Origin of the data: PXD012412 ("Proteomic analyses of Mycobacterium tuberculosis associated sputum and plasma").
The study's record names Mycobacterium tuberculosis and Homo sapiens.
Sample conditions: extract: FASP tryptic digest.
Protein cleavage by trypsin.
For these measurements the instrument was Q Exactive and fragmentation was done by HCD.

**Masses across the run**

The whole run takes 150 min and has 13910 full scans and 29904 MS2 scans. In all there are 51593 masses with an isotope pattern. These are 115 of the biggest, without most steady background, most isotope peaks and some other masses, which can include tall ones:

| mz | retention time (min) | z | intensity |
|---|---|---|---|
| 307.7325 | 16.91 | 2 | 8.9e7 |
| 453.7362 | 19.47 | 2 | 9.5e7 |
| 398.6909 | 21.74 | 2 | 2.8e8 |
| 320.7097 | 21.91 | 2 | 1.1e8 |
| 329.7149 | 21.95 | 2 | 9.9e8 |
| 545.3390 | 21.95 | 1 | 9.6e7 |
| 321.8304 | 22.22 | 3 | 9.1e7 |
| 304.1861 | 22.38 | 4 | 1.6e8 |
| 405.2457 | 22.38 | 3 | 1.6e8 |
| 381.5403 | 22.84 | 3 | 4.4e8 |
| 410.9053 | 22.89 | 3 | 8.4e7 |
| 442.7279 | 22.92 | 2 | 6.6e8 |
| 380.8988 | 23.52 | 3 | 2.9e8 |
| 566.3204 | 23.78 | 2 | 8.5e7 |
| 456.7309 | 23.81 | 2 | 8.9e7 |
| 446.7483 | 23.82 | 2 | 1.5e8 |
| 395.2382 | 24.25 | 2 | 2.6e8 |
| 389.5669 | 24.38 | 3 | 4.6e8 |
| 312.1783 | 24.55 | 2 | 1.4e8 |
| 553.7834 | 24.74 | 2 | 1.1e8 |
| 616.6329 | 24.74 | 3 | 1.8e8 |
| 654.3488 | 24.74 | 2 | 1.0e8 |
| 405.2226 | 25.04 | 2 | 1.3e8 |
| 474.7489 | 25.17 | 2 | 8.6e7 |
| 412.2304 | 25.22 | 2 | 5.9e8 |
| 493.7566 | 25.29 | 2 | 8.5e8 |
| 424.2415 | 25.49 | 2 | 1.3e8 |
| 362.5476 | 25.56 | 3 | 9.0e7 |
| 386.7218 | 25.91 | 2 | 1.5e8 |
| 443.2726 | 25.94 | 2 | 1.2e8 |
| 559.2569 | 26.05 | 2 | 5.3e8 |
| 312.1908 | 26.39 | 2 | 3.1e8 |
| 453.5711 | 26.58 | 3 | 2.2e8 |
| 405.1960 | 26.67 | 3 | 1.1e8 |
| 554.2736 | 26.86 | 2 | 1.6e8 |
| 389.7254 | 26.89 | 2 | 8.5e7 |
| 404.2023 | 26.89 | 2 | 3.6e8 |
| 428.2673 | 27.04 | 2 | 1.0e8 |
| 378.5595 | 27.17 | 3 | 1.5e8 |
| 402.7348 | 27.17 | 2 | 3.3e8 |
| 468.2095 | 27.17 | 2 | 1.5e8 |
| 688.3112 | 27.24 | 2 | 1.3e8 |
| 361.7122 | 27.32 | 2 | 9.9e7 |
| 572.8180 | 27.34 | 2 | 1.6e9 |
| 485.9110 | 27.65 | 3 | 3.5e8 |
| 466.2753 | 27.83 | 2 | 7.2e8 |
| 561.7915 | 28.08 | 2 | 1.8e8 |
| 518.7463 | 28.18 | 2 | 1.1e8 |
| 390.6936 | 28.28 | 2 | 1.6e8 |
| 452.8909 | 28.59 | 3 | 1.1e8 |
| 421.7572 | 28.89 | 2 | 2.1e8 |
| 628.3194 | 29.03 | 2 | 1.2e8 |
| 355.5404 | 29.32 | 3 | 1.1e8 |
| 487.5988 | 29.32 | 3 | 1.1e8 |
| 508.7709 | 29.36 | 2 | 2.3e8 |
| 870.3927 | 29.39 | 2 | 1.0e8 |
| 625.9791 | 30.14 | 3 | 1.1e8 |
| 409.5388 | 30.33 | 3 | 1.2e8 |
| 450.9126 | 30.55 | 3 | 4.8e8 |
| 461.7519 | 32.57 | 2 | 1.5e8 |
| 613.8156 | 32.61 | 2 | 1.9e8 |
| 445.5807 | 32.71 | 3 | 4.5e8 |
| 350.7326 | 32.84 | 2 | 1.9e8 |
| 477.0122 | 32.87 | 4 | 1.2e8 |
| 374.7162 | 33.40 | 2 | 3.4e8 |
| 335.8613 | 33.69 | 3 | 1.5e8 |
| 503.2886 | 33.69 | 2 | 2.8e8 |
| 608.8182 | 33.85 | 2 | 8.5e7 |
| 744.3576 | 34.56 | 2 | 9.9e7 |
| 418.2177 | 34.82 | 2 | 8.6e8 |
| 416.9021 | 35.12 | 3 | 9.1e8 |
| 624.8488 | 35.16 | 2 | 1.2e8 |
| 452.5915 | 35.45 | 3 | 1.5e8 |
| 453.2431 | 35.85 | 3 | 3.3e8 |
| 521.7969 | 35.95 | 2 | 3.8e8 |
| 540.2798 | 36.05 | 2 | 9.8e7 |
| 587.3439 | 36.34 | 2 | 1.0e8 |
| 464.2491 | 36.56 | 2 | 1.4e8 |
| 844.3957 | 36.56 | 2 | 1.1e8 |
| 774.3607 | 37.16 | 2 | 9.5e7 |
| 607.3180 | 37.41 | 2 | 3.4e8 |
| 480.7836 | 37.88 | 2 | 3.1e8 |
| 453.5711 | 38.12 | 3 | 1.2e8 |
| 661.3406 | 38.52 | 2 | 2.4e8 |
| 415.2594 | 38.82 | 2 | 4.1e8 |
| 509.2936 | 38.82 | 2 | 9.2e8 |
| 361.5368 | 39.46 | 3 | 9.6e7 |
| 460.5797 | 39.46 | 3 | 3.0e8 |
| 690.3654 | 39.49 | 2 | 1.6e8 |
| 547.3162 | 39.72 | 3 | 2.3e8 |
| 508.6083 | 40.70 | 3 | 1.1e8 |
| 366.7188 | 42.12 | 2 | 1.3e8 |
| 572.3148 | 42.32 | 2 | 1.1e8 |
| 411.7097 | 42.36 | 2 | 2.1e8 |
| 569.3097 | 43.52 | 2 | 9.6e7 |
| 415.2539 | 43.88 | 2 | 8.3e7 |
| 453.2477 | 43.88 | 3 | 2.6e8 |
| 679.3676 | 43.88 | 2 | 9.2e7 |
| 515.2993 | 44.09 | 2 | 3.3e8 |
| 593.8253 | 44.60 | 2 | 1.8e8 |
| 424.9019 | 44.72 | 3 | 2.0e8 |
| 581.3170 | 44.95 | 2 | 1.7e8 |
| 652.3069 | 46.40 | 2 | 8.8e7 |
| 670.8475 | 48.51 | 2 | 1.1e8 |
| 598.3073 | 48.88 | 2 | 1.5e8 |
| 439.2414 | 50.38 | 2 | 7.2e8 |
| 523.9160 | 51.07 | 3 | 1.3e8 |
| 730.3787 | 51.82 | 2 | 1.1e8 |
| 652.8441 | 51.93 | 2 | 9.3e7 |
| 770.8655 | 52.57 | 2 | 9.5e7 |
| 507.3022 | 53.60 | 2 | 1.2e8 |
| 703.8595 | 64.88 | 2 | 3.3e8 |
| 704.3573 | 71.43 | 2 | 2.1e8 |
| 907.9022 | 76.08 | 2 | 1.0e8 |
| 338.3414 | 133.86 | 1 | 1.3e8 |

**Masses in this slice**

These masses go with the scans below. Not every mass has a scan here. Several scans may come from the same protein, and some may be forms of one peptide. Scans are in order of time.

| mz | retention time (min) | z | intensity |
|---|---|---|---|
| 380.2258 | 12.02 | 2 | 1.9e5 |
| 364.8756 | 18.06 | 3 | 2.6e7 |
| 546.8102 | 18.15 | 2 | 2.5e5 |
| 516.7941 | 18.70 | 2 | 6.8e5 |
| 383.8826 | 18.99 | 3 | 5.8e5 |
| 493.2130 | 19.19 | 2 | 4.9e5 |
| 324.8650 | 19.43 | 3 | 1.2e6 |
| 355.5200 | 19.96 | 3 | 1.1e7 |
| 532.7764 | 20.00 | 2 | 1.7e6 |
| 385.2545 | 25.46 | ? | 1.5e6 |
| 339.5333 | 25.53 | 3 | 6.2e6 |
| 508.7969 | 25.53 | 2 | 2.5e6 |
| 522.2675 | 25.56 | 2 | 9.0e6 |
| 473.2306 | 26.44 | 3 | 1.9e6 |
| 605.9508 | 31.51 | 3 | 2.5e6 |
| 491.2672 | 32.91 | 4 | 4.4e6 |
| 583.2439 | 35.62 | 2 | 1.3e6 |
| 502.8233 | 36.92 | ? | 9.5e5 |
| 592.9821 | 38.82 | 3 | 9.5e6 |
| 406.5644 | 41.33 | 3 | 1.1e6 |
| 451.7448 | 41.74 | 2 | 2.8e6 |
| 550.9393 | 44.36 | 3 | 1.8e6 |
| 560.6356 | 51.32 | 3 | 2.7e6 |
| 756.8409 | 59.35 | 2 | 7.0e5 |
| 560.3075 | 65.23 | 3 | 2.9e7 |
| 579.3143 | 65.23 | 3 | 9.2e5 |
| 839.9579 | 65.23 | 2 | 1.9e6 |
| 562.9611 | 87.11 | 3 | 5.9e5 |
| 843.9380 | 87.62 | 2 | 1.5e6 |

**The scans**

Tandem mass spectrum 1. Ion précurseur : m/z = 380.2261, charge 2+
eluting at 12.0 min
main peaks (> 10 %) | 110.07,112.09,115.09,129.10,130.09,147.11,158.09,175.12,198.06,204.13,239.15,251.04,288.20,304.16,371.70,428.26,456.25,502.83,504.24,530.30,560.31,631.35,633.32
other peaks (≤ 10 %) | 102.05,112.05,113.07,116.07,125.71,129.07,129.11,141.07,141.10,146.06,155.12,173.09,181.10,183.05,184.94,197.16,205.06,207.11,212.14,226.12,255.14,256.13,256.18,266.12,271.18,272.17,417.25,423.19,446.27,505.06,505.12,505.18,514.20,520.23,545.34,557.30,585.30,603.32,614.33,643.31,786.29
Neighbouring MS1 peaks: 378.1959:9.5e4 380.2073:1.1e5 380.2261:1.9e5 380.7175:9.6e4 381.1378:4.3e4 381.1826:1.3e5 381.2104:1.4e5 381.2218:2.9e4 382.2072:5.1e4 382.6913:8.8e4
Shortlist:
1) KTNAGIR [0.40]
2) KAASNLR [0.25]
Fragment assignments, taking the likeliest candidate: 112.09 [immonium R-NH3]; 158.09 [y1-NH3]; 175.12 [y1]; 212.14 [b2-H2O]; 271.18 [y2-NH3]; 288.20 [y2]; 530.30 [y5]; 614.33 [y6-NH3]; 631.35 [y6]

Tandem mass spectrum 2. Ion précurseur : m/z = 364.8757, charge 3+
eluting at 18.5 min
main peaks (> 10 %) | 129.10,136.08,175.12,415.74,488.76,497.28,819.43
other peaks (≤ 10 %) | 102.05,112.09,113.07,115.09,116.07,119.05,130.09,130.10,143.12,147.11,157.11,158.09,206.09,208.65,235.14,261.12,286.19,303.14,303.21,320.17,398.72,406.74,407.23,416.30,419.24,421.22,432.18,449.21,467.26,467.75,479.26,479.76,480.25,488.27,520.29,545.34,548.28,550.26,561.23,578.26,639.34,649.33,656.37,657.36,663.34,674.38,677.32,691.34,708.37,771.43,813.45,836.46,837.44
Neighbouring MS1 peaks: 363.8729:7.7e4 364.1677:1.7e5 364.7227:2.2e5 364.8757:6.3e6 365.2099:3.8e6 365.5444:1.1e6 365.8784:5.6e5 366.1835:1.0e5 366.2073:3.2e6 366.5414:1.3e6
Shortlist:
1) VYREELKR [0.99]
From: Annexin A1 (ANXA1, P04083)
Fragment assignments: 102.05 [immonium E]; 112.09 [immonium R-NH3]; 136.08 [immonium Y]; 157.11 [y1-H2O]; 158.09 [y1-NH3]; 175.12 [y1]; 208.65 [y3 2+]; 235.14 [a2]; 286.19 [y2-NH3]; 303.21 [y2]; 320.17 [internal YR]; 406.74 [y6-H2O 2+]; 407.23 [y6-NH3 2+]; 415.74 [y6 2+]; 416.30 [y3]; 419.24 [b3]; 449.21 [internal YRE]; 488.27 [y7-H2O 2+]; 488.76 [y7-NH3 2+]; 497.28 [y7 2+]; 520.29 [a4]; 545.34 [y4]; 548.28 [b4]; 578.26 [internal YREE]; 649.33 [a5]; 656.37 [y5-H2O]; 674.38 [y5]; 677.32 [b5]; 813.45 [y6-NH3]

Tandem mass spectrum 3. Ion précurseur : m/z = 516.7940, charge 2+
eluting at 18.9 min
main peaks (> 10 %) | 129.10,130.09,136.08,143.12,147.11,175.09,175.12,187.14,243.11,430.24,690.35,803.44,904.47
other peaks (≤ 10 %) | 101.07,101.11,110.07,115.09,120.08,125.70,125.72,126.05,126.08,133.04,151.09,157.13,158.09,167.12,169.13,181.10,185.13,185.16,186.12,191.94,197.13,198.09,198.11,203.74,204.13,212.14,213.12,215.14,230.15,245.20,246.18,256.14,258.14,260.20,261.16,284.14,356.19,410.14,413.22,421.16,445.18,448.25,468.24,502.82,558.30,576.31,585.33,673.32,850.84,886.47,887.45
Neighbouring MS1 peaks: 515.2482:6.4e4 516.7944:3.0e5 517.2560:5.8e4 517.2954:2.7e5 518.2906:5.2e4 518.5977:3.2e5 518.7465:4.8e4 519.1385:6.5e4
Shortlist:
1) KTINQW(ox)VK [0.90]
From: Leukocyte elastase inhibitor (SERPINB1, P30740)
Fragment assignments: 101.07 [immonium Q]; 101.11 [a1]; 129.10 [y1-H2O]; 130.09 [y1-NH3]; 147.11 [y1]; 212.14 [b2-H2O]; 213.12 [b2-NH3]; 230.15 [b2]; 246.18 [y2]; 356.19 [internal INQ]; 430.24 [y3-H2O]; 445.18 [internal NQW(ox)]; 448.25 [y3]; 576.31 [y4]; 585.33 [b5]; 673.32 [y5-NH3]; 690.35 [y5]; 803.44 [y6]; 886.47 [b7]; 887.45 [y7-NH3]; 904.47 [y7]

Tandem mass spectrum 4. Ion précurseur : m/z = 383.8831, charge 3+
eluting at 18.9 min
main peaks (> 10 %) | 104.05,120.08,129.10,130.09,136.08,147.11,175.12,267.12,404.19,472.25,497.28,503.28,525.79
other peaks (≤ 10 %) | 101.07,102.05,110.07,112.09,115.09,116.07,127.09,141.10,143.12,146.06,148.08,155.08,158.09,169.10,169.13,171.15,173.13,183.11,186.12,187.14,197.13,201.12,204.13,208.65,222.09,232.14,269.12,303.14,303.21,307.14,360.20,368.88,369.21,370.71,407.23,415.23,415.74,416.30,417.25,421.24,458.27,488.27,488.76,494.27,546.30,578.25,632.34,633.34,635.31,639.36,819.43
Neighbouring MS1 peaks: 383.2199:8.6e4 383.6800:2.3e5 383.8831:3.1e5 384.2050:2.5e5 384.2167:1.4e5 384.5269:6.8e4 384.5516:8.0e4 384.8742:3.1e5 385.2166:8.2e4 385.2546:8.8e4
Shortlist:
1) (cam)-VYREELKR [0.45]
2) VYRE(cam)ELKR [0.05]
3) VYREE(cam)LKR [0.05]
From: Annexin A1 (ANXA1, P04083), if the peptide is right
Fragment assignments, taking the likeliest candidate: 102.05 [immonium E]; 112.09 [immonium R-NH3]; 129.10 [a1]; 136.08 [immonium Y]; 158.09 [y1-NH3]; 175.12 [y1]; 208.65 [y3 2+]; 303.21 [y2]; 407.23 [y6-NH3 2+]; 415.74 [y6 2+]; 416.30 [y3]; 488.76 [y7-NH3 2+]; 497.28 [y7 2+]; 578.25 [internal YREE]

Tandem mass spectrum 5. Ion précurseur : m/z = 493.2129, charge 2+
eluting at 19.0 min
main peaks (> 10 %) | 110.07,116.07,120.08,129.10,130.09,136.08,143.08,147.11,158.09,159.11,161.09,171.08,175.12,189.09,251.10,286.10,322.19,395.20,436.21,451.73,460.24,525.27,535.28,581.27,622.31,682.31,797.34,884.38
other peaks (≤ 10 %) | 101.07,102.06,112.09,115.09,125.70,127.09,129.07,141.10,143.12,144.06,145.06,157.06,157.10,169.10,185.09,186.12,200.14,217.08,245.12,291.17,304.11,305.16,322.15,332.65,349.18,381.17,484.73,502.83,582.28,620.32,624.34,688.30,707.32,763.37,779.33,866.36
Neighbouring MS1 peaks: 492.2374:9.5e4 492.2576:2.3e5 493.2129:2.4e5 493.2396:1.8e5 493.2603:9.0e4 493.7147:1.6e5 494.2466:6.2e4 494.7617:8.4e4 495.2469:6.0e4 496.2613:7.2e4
Shortlist:
1) TSDTSGDFR [0.99]
From: Annexin A1 (ANXA1, P04083)
Fragment assignments: 112.09 [immonium R-NH3]; 120.08 [immonium F]; 145.06 [internal SG]; 158.09 [y1-NH3]; 161.09 [a2]; 171.08 [b2-H2O]; 175.12 [y1]; 189.09 [b2]; 217.08 [internal DT]; 286.10 [b3-H2O]; 304.11 [b3]; 305.16 [y2-NH3]; 322.19 [y2]; 332.65 [y6-H2O 2+]; 581.27 [y5]; 682.31 [y6]; 779.33 [y7-H2O]; 797.34 [y7]; 866.36 [y8-H2O]; 884.38 [y8]

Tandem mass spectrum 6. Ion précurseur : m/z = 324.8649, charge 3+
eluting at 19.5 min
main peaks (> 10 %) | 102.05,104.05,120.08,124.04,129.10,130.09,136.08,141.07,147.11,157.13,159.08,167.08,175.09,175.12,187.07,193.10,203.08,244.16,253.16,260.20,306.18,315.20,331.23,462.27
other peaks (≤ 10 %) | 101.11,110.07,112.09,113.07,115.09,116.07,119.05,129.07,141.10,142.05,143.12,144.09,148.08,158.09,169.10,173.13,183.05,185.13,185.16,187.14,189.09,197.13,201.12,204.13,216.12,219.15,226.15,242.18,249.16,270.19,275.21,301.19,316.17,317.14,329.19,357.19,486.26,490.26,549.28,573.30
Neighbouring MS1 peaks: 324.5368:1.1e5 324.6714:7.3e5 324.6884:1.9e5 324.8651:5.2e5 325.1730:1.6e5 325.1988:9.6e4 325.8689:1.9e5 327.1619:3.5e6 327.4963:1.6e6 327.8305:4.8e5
Shortlist:
1) KKNDNLLK [0.99]
From: POTE ankyrin domain family member E (POTEE, Q6S8J3) (or a close relative)
Fragment assignments: 101.11 [a1]; 129.10 [b2 2+]; 130.09 [y1-NH3]; 147.11 [y1]; 187.14 [y3 2+]; 242.18 [y2-H2O]; 244.16 [y4 2+]; 260.20 [y2]; 486.26 [b4]

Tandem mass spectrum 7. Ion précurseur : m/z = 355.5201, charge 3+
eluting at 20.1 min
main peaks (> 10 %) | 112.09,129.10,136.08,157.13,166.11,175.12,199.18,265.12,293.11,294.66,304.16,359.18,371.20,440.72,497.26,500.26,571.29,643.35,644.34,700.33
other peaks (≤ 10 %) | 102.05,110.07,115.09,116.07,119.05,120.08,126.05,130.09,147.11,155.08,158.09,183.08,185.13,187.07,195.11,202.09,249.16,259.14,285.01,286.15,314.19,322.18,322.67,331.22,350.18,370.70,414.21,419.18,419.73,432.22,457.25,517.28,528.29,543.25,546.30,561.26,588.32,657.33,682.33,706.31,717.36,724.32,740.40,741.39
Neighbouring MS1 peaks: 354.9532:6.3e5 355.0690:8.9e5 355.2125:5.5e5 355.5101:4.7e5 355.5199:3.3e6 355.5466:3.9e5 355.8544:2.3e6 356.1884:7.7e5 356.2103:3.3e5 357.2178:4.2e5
Shortlist:
1) ALYEAGERR [0.99]
From: Annexin A1 (ANXA1, P04083)
Fragment assignments: 102.05 [immonium E]; 112.09 [immonium R-NH3]; 136.08 [immonium Y]; 157.13 [a2]; 158.09 [y1-NH3]; 166.11 [y2 2+]; 175.12 [y1]; 185.13 [b2]; 187.07 [internal GE]; 259.14 [y4 2+]; 265.12 [internal YE-CO]; 286.15 [y5-NH3 2+]; 293.11 [internal YE]; 294.66 [y5 2+]; 314.19 [y2-NH3]; 331.22 [y2]; 350.18 [y6-H2O 2+]; 359.18 [y6 2+]; 414.21 [internal AGER]; 440.72 [y7 2+]; 497.26 [y8 2+]; 500.26 [y4-NH3]; 517.28 [y4]; 571.29 [y5-NH3]; 588.32 [y5]; 700.33 [y6-NH3]; 717.36 [y6]

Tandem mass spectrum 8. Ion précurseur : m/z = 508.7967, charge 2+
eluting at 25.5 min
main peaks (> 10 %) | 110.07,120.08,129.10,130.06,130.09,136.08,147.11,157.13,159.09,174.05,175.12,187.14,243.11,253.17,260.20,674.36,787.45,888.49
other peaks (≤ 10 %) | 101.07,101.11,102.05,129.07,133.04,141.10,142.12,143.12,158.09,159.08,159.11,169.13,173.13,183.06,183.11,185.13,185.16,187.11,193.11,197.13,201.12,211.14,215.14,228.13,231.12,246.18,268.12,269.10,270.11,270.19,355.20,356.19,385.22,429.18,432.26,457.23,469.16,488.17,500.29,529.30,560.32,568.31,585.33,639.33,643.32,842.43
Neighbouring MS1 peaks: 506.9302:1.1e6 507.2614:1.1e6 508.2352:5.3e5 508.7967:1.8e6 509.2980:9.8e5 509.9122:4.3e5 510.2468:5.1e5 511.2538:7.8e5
Compared with scan 3, this peptide measures about 15.99 Da lighter. The peaks in common include scan 3's b5, y1 and y2. Moved by the same mass: that scan's y3 to 432.26, y4 to 560.32, y5 to 674.36, y6 to 787.45, y7 to 888.49.
Shortlist:
1) KTINQWVK [0.99]
From: Leukocyte elastase inhibitor (SERPINB1, P30740)
Fragment assignments: 101.07 [immonium Q]; 101.11 [a1]; 129.10 [y1-H2O]; 130.09 [y1-NH3]; 147.11 [y1]; 159.09 [immonium W]; 246.18 [y2]; 356.19 [internal INQ]; 429.18 [internal NQW]; 432.26 [y3]; 500.29 [prec-NH3 2+]; 560.32 [y4]; 568.31 [b5-NH3]; 585.33 [b5]; 674.36 [y5]; 787.45 [y6]; 888.49 [y7]

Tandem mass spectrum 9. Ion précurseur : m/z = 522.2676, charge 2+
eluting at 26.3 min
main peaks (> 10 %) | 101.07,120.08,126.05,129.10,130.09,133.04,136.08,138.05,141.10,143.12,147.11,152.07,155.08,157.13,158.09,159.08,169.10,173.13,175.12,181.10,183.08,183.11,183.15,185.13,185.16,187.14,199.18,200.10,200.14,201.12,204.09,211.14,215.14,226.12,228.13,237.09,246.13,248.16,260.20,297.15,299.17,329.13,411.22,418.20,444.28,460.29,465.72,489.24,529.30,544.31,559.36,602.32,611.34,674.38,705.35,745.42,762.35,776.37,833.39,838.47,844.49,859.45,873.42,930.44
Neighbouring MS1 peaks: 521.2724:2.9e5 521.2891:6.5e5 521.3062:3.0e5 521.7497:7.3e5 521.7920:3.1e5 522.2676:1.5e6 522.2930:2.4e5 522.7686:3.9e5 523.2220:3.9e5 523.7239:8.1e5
Shortlist:
1) IPAC(cam)IAGE(cam)R [0.75]
From: Neutrophil defensin 3 (DEFA3, P59666) (or a close relative), if the peptide is right
Fragment assignments: 133.04 [immonium C(cam)]; 158.09 [y1-NH3]; 175.12 [y1]; 183.15 [a2]; 211.14 [b2]; 329.13 [internal PAC(cam)]; 418.20 [y3]; 465.72 [y8 2+]; 489.24 [y4]; 602.32 [y5]; 762.35 [y6]; 833.39 [y7]; 930.44 [y8]

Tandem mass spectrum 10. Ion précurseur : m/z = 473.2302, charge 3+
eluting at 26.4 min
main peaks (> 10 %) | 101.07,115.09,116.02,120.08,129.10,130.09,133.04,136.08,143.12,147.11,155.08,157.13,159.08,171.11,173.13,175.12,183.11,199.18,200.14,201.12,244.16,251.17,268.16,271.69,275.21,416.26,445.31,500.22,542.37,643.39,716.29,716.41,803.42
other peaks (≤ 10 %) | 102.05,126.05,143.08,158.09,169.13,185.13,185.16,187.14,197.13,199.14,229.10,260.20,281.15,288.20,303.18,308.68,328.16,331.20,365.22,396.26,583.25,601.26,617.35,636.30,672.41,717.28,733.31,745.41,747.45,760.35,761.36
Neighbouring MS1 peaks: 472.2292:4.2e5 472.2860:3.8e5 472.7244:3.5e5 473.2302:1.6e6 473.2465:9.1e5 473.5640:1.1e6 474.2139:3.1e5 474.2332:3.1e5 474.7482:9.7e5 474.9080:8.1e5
Shortlist:
1) C(pyrocam)LKDTDC(cam)PGIKK [0.70]
From: Elafin (PI3, P19957), if the peptide is right
Fragment assignments: 116.02 [a1]; 129.10 [y1-H2O]; 130.09 [y1-NH3]; 133.04 [immonium C(cam)]; 147.11 [y1]; 229.10 [a2]; 268.16 [internal PGI]; 271.69 [y5 2+]; 275.21 [y2]; 396.26 [internal PGIK]; 445.31 [y4]; 500.22 [b4]; 542.37 [y5]; 583.25 [b5-H2O]; 601.26 [b5]; 716.29 [b6]

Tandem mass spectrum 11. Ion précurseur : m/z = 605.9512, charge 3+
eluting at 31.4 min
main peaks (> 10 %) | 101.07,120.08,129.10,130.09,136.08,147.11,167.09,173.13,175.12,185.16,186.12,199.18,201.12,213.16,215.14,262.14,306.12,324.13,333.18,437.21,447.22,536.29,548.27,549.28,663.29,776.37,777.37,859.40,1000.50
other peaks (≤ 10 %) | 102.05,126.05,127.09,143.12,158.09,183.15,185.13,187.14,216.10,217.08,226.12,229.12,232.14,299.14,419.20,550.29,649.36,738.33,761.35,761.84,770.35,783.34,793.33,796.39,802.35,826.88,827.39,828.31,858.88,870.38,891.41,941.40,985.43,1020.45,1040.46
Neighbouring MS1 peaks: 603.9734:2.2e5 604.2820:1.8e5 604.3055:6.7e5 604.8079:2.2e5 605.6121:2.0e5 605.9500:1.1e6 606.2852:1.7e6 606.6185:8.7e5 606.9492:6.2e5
Shortlist:
1) VIEH(cam)IM(ox)EDLDTNADK [0.55]
2) VIE(cam)HIM(ox)EDLDTNADK [0.20]
From: Protein S100-A9 (S100A9, P06702), if the peptide is right
Fragment assignments, taking the likeliest candidate: 102.05 [immonium E]; 129.10 [y1-H2O]; 130.09 [y1-NH3]; 147.11 [y1]; 167.09 [y3 2+]; 185.16 [a2]; 201.12 [internal DL-CO]; 213.16 [b2]; 216.10 [internal TN]; 217.08 [internal DT]; 229.12 [internal DL]; 262.14 [y2]; 306.12 [internal EH(cam)-H2O]; 324.13 [internal EH(cam)]; 333.18 [y3]; 419.20 [internal IEH(cam)-H2O]; 437.21 [internal IEH(cam)]; 447.22 [y4]; 536.29 [b4]; 548.27 [y5]; 649.36 [b5]; 663.29 [y6]; 770.35 [y13-CH4SO 2+]; 776.37 [y7]; 802.35 [y13 2+]; 891.41 [y8]; 1020.45 [y9]; 1040.46 [b8]

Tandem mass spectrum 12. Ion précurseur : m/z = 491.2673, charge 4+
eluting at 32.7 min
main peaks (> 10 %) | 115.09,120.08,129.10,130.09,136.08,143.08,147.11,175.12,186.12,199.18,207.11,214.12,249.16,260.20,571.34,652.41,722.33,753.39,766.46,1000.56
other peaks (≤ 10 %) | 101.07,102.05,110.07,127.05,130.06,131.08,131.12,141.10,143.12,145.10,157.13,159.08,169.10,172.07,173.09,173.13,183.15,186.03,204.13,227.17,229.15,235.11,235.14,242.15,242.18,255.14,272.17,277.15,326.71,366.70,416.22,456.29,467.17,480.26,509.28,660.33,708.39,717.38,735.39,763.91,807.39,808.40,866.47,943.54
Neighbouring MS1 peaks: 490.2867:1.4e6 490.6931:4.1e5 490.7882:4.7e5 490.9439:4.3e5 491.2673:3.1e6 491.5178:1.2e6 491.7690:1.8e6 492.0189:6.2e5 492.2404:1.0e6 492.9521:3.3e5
Shortlist:
1) AAYLQETGKPLDE(cam)TLKK [0.15]
2) AAYLQETGKPLD(cam)ETLKK [0.10]
3) AAYLQETGKPLDETLK(cam)K [0.10]
From: Annexin A1 (ANXA1, P04083), if the peptide is right
Fragment assignments, taking the likeliest candidate: 101.07 [immonium Q]; 102.05 [immonium E]; 115.09 [a2]; 129.10 [y1-H2O]; 130.09 [y1-NH3]; 136.08 [immonium Y]; 143.08 [b2]; 147.11 [y1]; 708.39 [y12 2+]; 763.91 [y13-NH3 2+]; 1000.56 [y8]

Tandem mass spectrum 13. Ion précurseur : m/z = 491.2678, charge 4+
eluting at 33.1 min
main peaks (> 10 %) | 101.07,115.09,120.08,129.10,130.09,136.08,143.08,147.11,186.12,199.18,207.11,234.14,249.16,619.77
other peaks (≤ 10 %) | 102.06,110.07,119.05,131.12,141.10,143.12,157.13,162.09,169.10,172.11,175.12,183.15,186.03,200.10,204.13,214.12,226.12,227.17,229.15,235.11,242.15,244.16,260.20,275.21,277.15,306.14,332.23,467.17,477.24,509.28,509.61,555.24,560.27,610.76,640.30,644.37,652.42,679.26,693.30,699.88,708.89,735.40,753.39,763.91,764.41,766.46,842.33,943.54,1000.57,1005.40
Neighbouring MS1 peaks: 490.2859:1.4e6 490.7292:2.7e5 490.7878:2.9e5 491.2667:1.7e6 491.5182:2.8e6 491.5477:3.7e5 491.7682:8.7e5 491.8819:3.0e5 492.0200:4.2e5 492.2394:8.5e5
Shortlist:
1) AAYLQETGKPLDETLK(cam)K [0.10]
2) AAYLQETGKPLDE(cam)TLKK [0.10]
3) AAYLQE(cam)TGKPLDETLKK [0.05]
4) AAYLQETGKPLD(cam)ETLKK [0.05]
From: Annexin A1 (ANXA1, P04083), if the peptide is right
Fragment assignments, taking the likeliest candidate: 101.07 [immonium Q]; 102.06 [immonium E]; 115.09 [a2]; 129.10 [y1-H2O]; 130.09 [y1-NH3]; 136.08 [immonium Y]; 143.08 [b2]; 147.11 [y1]; 306.14 [b3]; 332.23 [y2]; 699.88 [y12-NH3 2+]; 763.91 [y13-NH3 2+]; 764.41 [y13-NH3 2+ iso1]; 1000.57 [y8]

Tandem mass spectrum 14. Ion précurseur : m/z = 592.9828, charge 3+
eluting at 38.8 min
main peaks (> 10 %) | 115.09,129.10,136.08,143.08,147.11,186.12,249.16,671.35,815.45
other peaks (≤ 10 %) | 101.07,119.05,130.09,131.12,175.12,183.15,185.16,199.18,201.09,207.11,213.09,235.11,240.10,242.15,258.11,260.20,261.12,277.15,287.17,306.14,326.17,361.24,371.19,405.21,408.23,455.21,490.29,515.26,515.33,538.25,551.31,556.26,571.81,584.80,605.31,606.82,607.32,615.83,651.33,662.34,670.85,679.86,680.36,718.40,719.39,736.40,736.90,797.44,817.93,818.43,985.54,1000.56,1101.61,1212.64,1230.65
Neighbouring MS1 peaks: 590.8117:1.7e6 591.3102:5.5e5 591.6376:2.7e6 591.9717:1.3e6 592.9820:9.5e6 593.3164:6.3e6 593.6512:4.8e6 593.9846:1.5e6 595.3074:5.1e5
Shortlist:
1) AAYLQETGKPLDETLK [0.99]
From: Annexin A1 (ANXA1, P04083)
Fragment assignments: 101.07 [immonium Q]; 115.09 [a2]; 129.10 [y1-H2O]; 130.09 [y1-NH3]; 136.08 [immonium Y]; 143.08 [b2]; 147.11 [y1]; 186.12 [internal GK]; 207.11 [internal AY-CO]; 235.11 [internal AY]; 240.10 [internal QE-H2O]; 242.15 [internal LQ]; 249.16 [internal YL-CO]; 258.11 [internal QE]; 260.20 [y2]; 277.15 [internal YL]; 287.17 [internal TGK]; 306.14 [b3]; 326.17 [internal PLD]; 361.24 [y3]; 371.19 [internal LQE]; 405.21 [internal YLQ]; 408.23 [y7 2+]; 455.21 [internal PLDE]; 490.29 [y4]; 551.31 [y10 2+]; 556.26 [internal PLDET]; 605.31 [y5]; 606.82 [y11-H2O 2+]; 607.32 [y11-H2O 2+ iso1]; 615.83 [y11 2+]; 670.85 [y12-H2O 2+]; 671.35 [y12-NH3 2+]; 679.86 [y12 2+]; 680.36 [y12 2+ iso1]; 718.40 [y6]; 736.40 [y13 2+]; 736.90 [y13 2+ iso1]; 797.44 [y7-H2O]; 815.45 [y7]; 817.93 [y14 2+]; 818.43 [y14 2+ iso1]; 1000.56 [y9]; 1101.61 [y10]; 1212.64 [y11-H2O]; 1230.65 [y11]

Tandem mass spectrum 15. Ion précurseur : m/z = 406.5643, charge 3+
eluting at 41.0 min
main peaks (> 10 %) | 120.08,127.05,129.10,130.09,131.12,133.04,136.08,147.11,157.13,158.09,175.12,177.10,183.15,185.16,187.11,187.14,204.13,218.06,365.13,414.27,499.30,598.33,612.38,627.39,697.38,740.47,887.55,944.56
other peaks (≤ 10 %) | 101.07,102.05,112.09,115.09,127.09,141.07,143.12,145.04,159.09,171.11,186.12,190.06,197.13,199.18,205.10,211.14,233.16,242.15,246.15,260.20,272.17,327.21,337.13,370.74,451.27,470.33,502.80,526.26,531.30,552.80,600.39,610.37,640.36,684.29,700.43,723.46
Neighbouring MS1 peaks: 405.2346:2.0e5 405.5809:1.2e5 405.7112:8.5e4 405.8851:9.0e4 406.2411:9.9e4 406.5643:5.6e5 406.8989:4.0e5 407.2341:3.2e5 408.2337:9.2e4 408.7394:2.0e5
Shortlist:
1) IC(cam)GFLGRPLGK [0.99]
From: Sulfotransferase 2B1 (SULT2B1, O00204)
Fragment assignments: 112.09 [immonium R-NH3]; 120.08 [immonium F]; 129.10 [y1-H2O]; 130.09 [y1-NH3]; 133.04 [immonium C(cam)]; 147.11 [y1]; 186.12 [y2-H2O]; 187.11 [y2-NH3]; 204.13 [y2]; 327.21 [internal LGR]; 365.13 [internal C(cam)GF]; 370.74 [y7 2+]; 414.27 [y4]; 552.80 [y10 2+]; 610.37 [y6-NH3]; 627.39 [y6]; 723.46 [y7-NH3]; 740.47 [y7]; 887.55 [y8]; 944.56 [y9]

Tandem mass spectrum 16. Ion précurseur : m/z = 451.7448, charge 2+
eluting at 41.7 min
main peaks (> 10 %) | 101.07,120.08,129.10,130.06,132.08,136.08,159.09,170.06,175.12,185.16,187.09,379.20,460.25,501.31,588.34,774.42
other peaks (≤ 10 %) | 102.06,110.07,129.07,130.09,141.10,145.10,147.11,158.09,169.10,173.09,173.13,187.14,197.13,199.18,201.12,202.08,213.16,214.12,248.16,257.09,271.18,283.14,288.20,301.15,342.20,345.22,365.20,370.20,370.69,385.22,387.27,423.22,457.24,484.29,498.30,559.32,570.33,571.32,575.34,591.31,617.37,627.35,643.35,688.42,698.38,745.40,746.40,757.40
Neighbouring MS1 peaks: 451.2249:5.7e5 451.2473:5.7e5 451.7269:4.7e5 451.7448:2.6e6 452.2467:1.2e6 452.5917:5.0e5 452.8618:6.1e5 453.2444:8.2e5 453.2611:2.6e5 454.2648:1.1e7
Shortlist:
1) GAWSNVLR [0.99]
From: ADP/ATP translocase 2 (SLC25A5, P05141) (or a close relative)
Fragment assignments: 101.07 [a2]; 129.07 [b2]; 158.09 [y1-NH3]; 159.09 [immonium W]; 175.12 [y1]; 185.16 [internal VL-CO]; 202.08 [internal SN]; 213.16 [internal VL]; 214.12 [internal NV]; 271.18 [y2-NH3]; 288.20 [y2]; 301.15 [internal SNV]; 379.20 [y6-NH3 2+]; 387.27 [y3]; 484.29 [y4-NH3]; 501.31 [y4]; 570.33 [y5-H2O]; 571.32 [y5-NH3]; 588.34 [y5]; 757.40 [y6-NH3]; 774.42 [y6]

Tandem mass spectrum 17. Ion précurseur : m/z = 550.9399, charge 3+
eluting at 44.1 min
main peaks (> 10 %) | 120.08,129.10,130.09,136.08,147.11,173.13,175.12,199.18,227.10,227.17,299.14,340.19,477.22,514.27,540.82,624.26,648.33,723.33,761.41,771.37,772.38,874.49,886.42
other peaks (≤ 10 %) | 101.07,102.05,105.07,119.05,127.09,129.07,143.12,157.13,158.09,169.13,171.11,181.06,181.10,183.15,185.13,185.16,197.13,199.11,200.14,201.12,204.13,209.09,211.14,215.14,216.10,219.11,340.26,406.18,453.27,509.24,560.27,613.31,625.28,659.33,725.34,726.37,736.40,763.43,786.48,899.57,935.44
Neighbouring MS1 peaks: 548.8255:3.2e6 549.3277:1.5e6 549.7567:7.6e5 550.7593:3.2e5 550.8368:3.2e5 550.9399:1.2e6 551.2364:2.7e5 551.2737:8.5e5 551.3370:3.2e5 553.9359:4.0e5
Shortlist:
1) IPELLASGM(ox)VDNM(ox)TK [0.90]
From: Leukocyte elastase inhibitor (SERPINB1, P30740)
Fragment assignments: 102.05 [immonium E]; 129.10 [y1-H2O]; 130.09 [y1-NH3]; 147.11 [y1]; 183.15 [a2]; 211.14 [b2]; 340.19 [b3]; 453.27 [b4]; 509.24 [y4]; 560.27 [y5-CH4SO]; 624.26 [y5]; 659.33 [y6-CH4SO]; 723.33 [y6]; 763.43 [b8-H2O]

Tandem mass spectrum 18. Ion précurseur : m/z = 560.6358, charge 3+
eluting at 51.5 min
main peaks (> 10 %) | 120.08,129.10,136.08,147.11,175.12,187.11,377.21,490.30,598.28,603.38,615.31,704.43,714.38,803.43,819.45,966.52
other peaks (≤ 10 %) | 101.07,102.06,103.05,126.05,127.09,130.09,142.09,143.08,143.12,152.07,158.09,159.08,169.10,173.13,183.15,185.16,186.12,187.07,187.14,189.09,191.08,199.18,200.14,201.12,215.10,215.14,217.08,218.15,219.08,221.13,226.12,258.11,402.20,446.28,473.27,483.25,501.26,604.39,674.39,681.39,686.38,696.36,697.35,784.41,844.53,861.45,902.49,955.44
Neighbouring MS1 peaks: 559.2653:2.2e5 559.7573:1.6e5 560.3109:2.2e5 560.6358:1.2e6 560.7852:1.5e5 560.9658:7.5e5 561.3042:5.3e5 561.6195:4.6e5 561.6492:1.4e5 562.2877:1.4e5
Shortlist:
1) KGTDVNVFN(deam)TILTTR [0.99]
From: Annexin A1 (ANXA1, P04083)
Fragment assignments: 120.08 [immonium F]; 158.09 [y1-NH3]; 159.08 [internal GT]; 169.10 [b2-NH3]; 175.12 [y1]; 186.12 [b2]; 187.11 [internal DV-CO]; 187.14 [internal TI-CO]; 189.09 [internal TD-CO]; 215.10 [internal DV]; 215.14 [internal TI]; 217.08 [internal TD]; 377.21 [y3]; 402.20 [b4]; 473.27 [y4-NH3]; 483.25 [b5-H2O]; 490.30 [y4]; 501.26 [b5]; 598.28 [b6-NH3]; 603.38 [y5]; 615.31 [b6]; 686.38 [a7]; 696.36 [b7-H2O]; 697.35 [b7-NH3]; 704.43 [y6]; 714.38 [b7]; 819.45 [y7]; 861.45 [b8]; 966.52 [y8]

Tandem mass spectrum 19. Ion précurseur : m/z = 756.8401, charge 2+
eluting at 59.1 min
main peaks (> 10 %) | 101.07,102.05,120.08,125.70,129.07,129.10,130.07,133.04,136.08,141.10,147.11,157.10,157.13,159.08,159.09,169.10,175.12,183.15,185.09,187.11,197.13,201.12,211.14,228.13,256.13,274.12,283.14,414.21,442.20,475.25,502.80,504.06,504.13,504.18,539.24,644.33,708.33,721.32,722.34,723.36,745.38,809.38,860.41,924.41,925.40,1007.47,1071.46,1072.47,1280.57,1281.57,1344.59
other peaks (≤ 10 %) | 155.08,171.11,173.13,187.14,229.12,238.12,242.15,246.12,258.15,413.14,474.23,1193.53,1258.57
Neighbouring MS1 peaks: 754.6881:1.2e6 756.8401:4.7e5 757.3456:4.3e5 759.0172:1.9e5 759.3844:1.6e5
Shortlist:
1) APSWFDTGLSEM(ox)R [0.99]
From: Alpha-crystallin B chain (CRYAB, P02511)
Fragment assignments: 102.05 [immonium E]; 120.08 [immonium F]; 141.10 [a2]; 159.09 [immonium W]; 169.10 [b2]; 175.12 [y1]; 228.13 [a3]; 238.12 [b3-H2O]; 256.13 [b3]; 258.15 [y2-CH4SO]; 414.21 [a4]; 442.20 [b4]; 474.23 [y4-CH4SO]; 708.33 [y6]; 721.32 [y12 2+]; 745.38 [y7-CH4SO]; 809.38 [y7]; 860.41 [y8-CH4SO]; 924.41 [y8]; 1007.47 [y9-CH4SO]; 1071.46 [y9]; 1072.47 [y9 iso1]; 1344.59 [y11]

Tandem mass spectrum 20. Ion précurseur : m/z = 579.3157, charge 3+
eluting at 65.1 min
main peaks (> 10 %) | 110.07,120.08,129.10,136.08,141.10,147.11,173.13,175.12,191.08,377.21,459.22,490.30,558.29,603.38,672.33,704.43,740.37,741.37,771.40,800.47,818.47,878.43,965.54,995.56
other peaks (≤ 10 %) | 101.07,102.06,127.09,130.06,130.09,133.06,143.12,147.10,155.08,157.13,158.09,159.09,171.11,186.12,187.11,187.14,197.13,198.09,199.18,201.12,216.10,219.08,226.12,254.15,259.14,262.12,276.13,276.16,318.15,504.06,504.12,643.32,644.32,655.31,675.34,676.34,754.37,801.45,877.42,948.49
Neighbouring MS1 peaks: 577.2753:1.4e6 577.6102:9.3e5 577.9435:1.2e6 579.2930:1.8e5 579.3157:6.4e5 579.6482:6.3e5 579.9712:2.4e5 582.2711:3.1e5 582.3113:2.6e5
Shortlist:
1) (cam)-KGTDVNVFNTILTTR [0.50]
2) KGTD(cam)VNVFNTILTTR [0.15]
3) K(cam)GTDVNVFNTILTTR [0.05]
From: Annexin A1 (ANXA1, P04083), if the peptide is right
Fragment assignments, taking the likeliest candidate: 120.08 [immonium F]; 158.09 [y1-NH3]; 175.12 [y1]; 186.12 [b1]; 198.09 [internal NT-H2O]; 216.10 [internal NT]; 226.12 [b2-NH3]; 259.14 [y2-NH3]; 262.12 [internal FN]; 276.16 [y2]; 377.21 [y3]; 459.22 [b4]; 490.30 [y4]; 558.29 [b5]; 603.38 [y5]; 655.31 [b6-NH3]; 672.33 [b6]; 704.43 [y6]; 754.37 [b7-NH3]; 771.40 [b7]; 800.47 [y7-H2O]; 801.45 [y7-NH3]; 818.47 [y7]; 965.54 [y8]

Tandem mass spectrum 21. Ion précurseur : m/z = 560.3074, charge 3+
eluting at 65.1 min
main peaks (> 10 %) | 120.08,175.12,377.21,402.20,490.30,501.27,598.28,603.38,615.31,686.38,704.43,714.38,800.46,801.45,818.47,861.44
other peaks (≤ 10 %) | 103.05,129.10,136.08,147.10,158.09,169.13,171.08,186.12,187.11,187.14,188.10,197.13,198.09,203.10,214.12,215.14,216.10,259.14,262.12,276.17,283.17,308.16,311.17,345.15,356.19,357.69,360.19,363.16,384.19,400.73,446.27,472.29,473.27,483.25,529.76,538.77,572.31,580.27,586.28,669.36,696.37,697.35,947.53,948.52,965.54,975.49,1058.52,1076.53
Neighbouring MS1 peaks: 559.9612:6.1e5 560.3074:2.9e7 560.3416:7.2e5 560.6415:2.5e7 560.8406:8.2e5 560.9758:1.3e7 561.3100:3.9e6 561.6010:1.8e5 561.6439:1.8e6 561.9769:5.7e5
Against scan 18, the neutral mass is about 0.99 Da lighter. The peaks in common include scan 18's b6, b7, b8, y1, y3, y4, y5 and y6. Shifted by that mass: that scan's y7 to 818.47, y8 to 965.54.
Shortlist:
1) KGTDVNVFNTILTTR [0.99]
From: Annexin A1 (ANXA1, P04083)
Fragment assignments: 120.08 [immonium F]; 158.09 [y1-NH3]; 175.12 [y1]; 186.12 [b2]; 187.14 [internal TI-CO]; 188.10 [internal NT-CO]; 197.13 [internal TI-H2O]; 198.09 [internal NT-H2O]; 203.10 [internal TT]; 214.12 [internal VN]; 215.14 [internal TI]; 216.10 [internal NT]; 259.14 [y2-NH3]; 262.12 [internal FN]; 276.17 [y2]; 308.16 [b6 2+]; 357.69 [b7 2+]; 360.19 [y3-NH3]; 363.16 [internal FNT]; 377.21 [y3]; 384.19 [b4-H2O]; 400.73 [y7-H2O 2+]; 402.20 [b4]; 472.29 [y4-H2O]; 473.27 [y4-NH3]; 483.25 [b5-H2O]; 490.30 [y4]; 501.27 [b5]; 529.76 [b10-H2O 2+]; 538.77 [b10 2+]; 598.28 [b6-NH3]; 603.38 [y5]; 615.31 [b6]; 686.38 [a7]; 696.37 [b7-H2O]; 697.35 [b7-NH3]; 704.43 [y6]; 714.38 [b7]; 800.46 [y7-H2O]; 801.45 [y7-NH3]; 818.47 [y7]; 861.44 [b8]; 947.53 [y8-H2O]; 948.52 [y8-NH3]; 965.54 [y8]; 975.49 [b9]; 1058.52 [b10-H2O]; 1076.53 [b10]

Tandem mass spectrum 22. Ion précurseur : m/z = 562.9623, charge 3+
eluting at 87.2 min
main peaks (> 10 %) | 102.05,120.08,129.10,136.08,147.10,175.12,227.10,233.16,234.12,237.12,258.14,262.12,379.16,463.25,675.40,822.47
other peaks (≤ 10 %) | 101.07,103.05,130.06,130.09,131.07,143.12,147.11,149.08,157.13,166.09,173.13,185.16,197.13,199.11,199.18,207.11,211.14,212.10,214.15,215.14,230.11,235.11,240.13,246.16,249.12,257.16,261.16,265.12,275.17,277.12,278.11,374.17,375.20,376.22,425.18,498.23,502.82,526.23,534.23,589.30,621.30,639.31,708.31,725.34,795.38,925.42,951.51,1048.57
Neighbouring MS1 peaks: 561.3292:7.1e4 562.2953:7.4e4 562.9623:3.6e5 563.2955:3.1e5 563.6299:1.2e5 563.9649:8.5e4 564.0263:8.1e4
Shortlist:
1) TYNFLPEFLVSTQK [0.99]
From: Leukocyte elastase inhibitor (SERPINB1, P30740)
Fragment assignments: 101.07 [immonium Q]; 102.05 [immonium E]; 120.08 [immonium F]; 129.10 [y1-H2O]; 130.09 [y1-NH3]; 136.08 [immonium Y]; 147.11 [y1]; 199.11 [internal PE-CO]; 211.14 [internal LP]; 212.10 [internal TQ-H2O]; 227.10 [internal PE]; 230.11 [internal TQ]; 233.16 [internal FL-CO]; 234.12 [internal NF-CO]; 237.12 [a2]; 249.12 [internal EF-CO]; 257.16 [y2-H2O]; 258.14 [y2-NH3]; 261.16 [internal FL]; 262.12 [internal NF]; 265.12 [b2]; 275.17 [y2]; 277.12 [internal EF]; 278.11 [internal YN]; 374.17 [internal PEF]; 375.20 [internal NFL]; 376.22 [y3]; 379.16 [b3]; 425.18 [internal YNF]; 463.25 [y4]; 526.23 [b4]; 621.30 [b5-H2O]; 639.31 [b5]; 675.40 [y6]; 822.47 [y7]; 951.51 [y8]; 1048.57 [y9]

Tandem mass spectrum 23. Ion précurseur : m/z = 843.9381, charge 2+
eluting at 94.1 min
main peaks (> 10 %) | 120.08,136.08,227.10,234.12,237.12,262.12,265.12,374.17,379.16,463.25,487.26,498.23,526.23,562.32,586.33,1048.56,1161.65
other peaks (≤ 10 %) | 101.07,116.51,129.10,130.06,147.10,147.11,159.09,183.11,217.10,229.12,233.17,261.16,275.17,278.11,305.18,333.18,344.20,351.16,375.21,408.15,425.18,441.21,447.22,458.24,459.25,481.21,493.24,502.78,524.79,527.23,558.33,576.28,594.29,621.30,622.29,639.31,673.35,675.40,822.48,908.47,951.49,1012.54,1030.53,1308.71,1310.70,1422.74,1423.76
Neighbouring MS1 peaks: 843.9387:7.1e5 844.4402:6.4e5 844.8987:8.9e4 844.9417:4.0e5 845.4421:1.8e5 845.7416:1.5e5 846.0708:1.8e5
Same neutral mass as scan 22, at another charge, but 7 min later. Shared peaks include that scan's b4, b5, y1, y2, y4, y6, y7 and y9.
Shortlist:
1) TYNFLPEFLVSTQK [0.99]
From: Leukocyte elastase inhibitor (SERPINB1, P30740)
Fragment assignments: 101.07 [immonium Q]; 120.08 [immonium F]; 129.10 [y1-H2O]; 136.08 [immonium Y]; 147.11 [y1]; 227.10 [internal PE]; 233.17 [internal FL-CO]; 234.12 [internal NF-CO]; 237.12 [a2]; 261.16 [internal FL]; 262.12 [internal NF]; 265.12 [b2]; 275.17 [y2]; 278.11 [internal YN]; 351.16 [a3]; 374.17 [internal PEF]; 379.16 [b3]; 425.18 [internal YNF]; 463.25 [y4]; 487.26 [internal FLPE]; 498.23 [a4]; 524.79 [y9 2+]; 526.23 [b4]; 562.32 [y5]; 586.33 [internal PEFLV]; 621.30 [b5-H2O]; 622.29 [b5-NH3]; 639.31 [b5]; 675.40 [y6]; 822.48 [y7]; 1048.56 [y9]; 1161.65 [y10]; 1308.71 [y11]

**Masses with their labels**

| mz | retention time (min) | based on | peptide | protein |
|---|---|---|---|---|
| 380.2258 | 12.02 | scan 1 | KTNAGIR (only a guess) | - |
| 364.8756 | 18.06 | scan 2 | VYREELKR | ANXA1 |
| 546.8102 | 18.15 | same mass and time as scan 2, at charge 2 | VYREELKR | ANXA1 |
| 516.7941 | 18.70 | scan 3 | KTINQW(ox)VK | SERPINB1 |
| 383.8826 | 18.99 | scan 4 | (cam)-VYREELKR (only a guess) | ANXA1, if the peptide is right |
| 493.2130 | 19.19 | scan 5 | TSDTSGDFR | ANXA1 |
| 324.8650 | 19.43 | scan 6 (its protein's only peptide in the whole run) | KKNDNLLK | POTEE (or a close relative) (rests on one peptide) |
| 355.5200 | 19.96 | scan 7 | ALYEAGERR | ANXA1 |
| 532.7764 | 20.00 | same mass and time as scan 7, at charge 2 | ALYEAGERR | ANXA1 |
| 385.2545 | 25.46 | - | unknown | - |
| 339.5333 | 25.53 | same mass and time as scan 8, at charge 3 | KTINQWVK | SERPINB1 |
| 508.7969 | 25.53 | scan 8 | KTINQWVK | SERPINB1 |
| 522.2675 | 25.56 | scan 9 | IPAC(cam)IAGE(cam)R (uncertain) | DEFA3 (or a close relative), if the peptide is right |
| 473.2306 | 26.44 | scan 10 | C(pyrocam)LKDTDC(cam)PGIKK (uncertain) | PI3, if the peptide is right |
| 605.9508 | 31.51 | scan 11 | VIEH(cam)IM(ox)EDLDTNADK (uncertain) | S100A9, if the peptide is right |
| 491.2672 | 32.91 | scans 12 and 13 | AAYLQETGKPLDE(cam)TLKK (only a guess) | ANXA1, if the peptide is right |
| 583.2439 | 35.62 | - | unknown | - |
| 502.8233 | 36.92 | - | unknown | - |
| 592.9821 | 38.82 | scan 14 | AAYLQETGKPLDETLK | ANXA1 |
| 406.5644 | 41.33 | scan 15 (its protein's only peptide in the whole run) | IC(cam)GFLGRPLGK | SULT2B1 (rests on one peptide) |
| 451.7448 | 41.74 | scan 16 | GAWSNVLR | SLC25A5 (or a close relative) |
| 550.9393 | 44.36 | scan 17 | IPELLASGM(ox)VDNM(ox)TK | SERPINB1 |
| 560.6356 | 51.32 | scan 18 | KGTDVNVFN(deam)TILTTR | ANXA1 |
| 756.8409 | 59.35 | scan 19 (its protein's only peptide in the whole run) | APSWFDTGLSEM(ox)R | CRYAB (rests on one peptide) |
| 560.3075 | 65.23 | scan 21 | KGTDVNVFNTILTTR | ANXA1 |
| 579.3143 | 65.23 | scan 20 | (cam)-KGTDVNVFNTILTTR (only a guess) | ANXA1, if the peptide is right |
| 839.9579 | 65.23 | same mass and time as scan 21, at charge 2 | KGTDVNVFNTILTTR | ANXA1 |
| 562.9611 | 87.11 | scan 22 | TYNFLPEFLVSTQK | SERPINB1 |
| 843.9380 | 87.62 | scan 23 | TYNFLPEFLVSTQK | SERPINB1 |

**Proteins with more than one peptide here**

- Scans 2, 5, 7, 14, 18 and 21: 5 peptides of Annexin A1 (ANXA1, P04083). These scans cover residues 82-97, 155-162, 169-177 and 205-228 of its 346 residues. Scans 4, 12, 13 and 20 may belong here too.
- Scans 3, 8, 17, 22 and 23: 3 peptides of Leukocyte elastase inhibitor (SERPINB1, P30740). These scans cover residues 97-110, 130-137 and 144-158 of its 379 residues.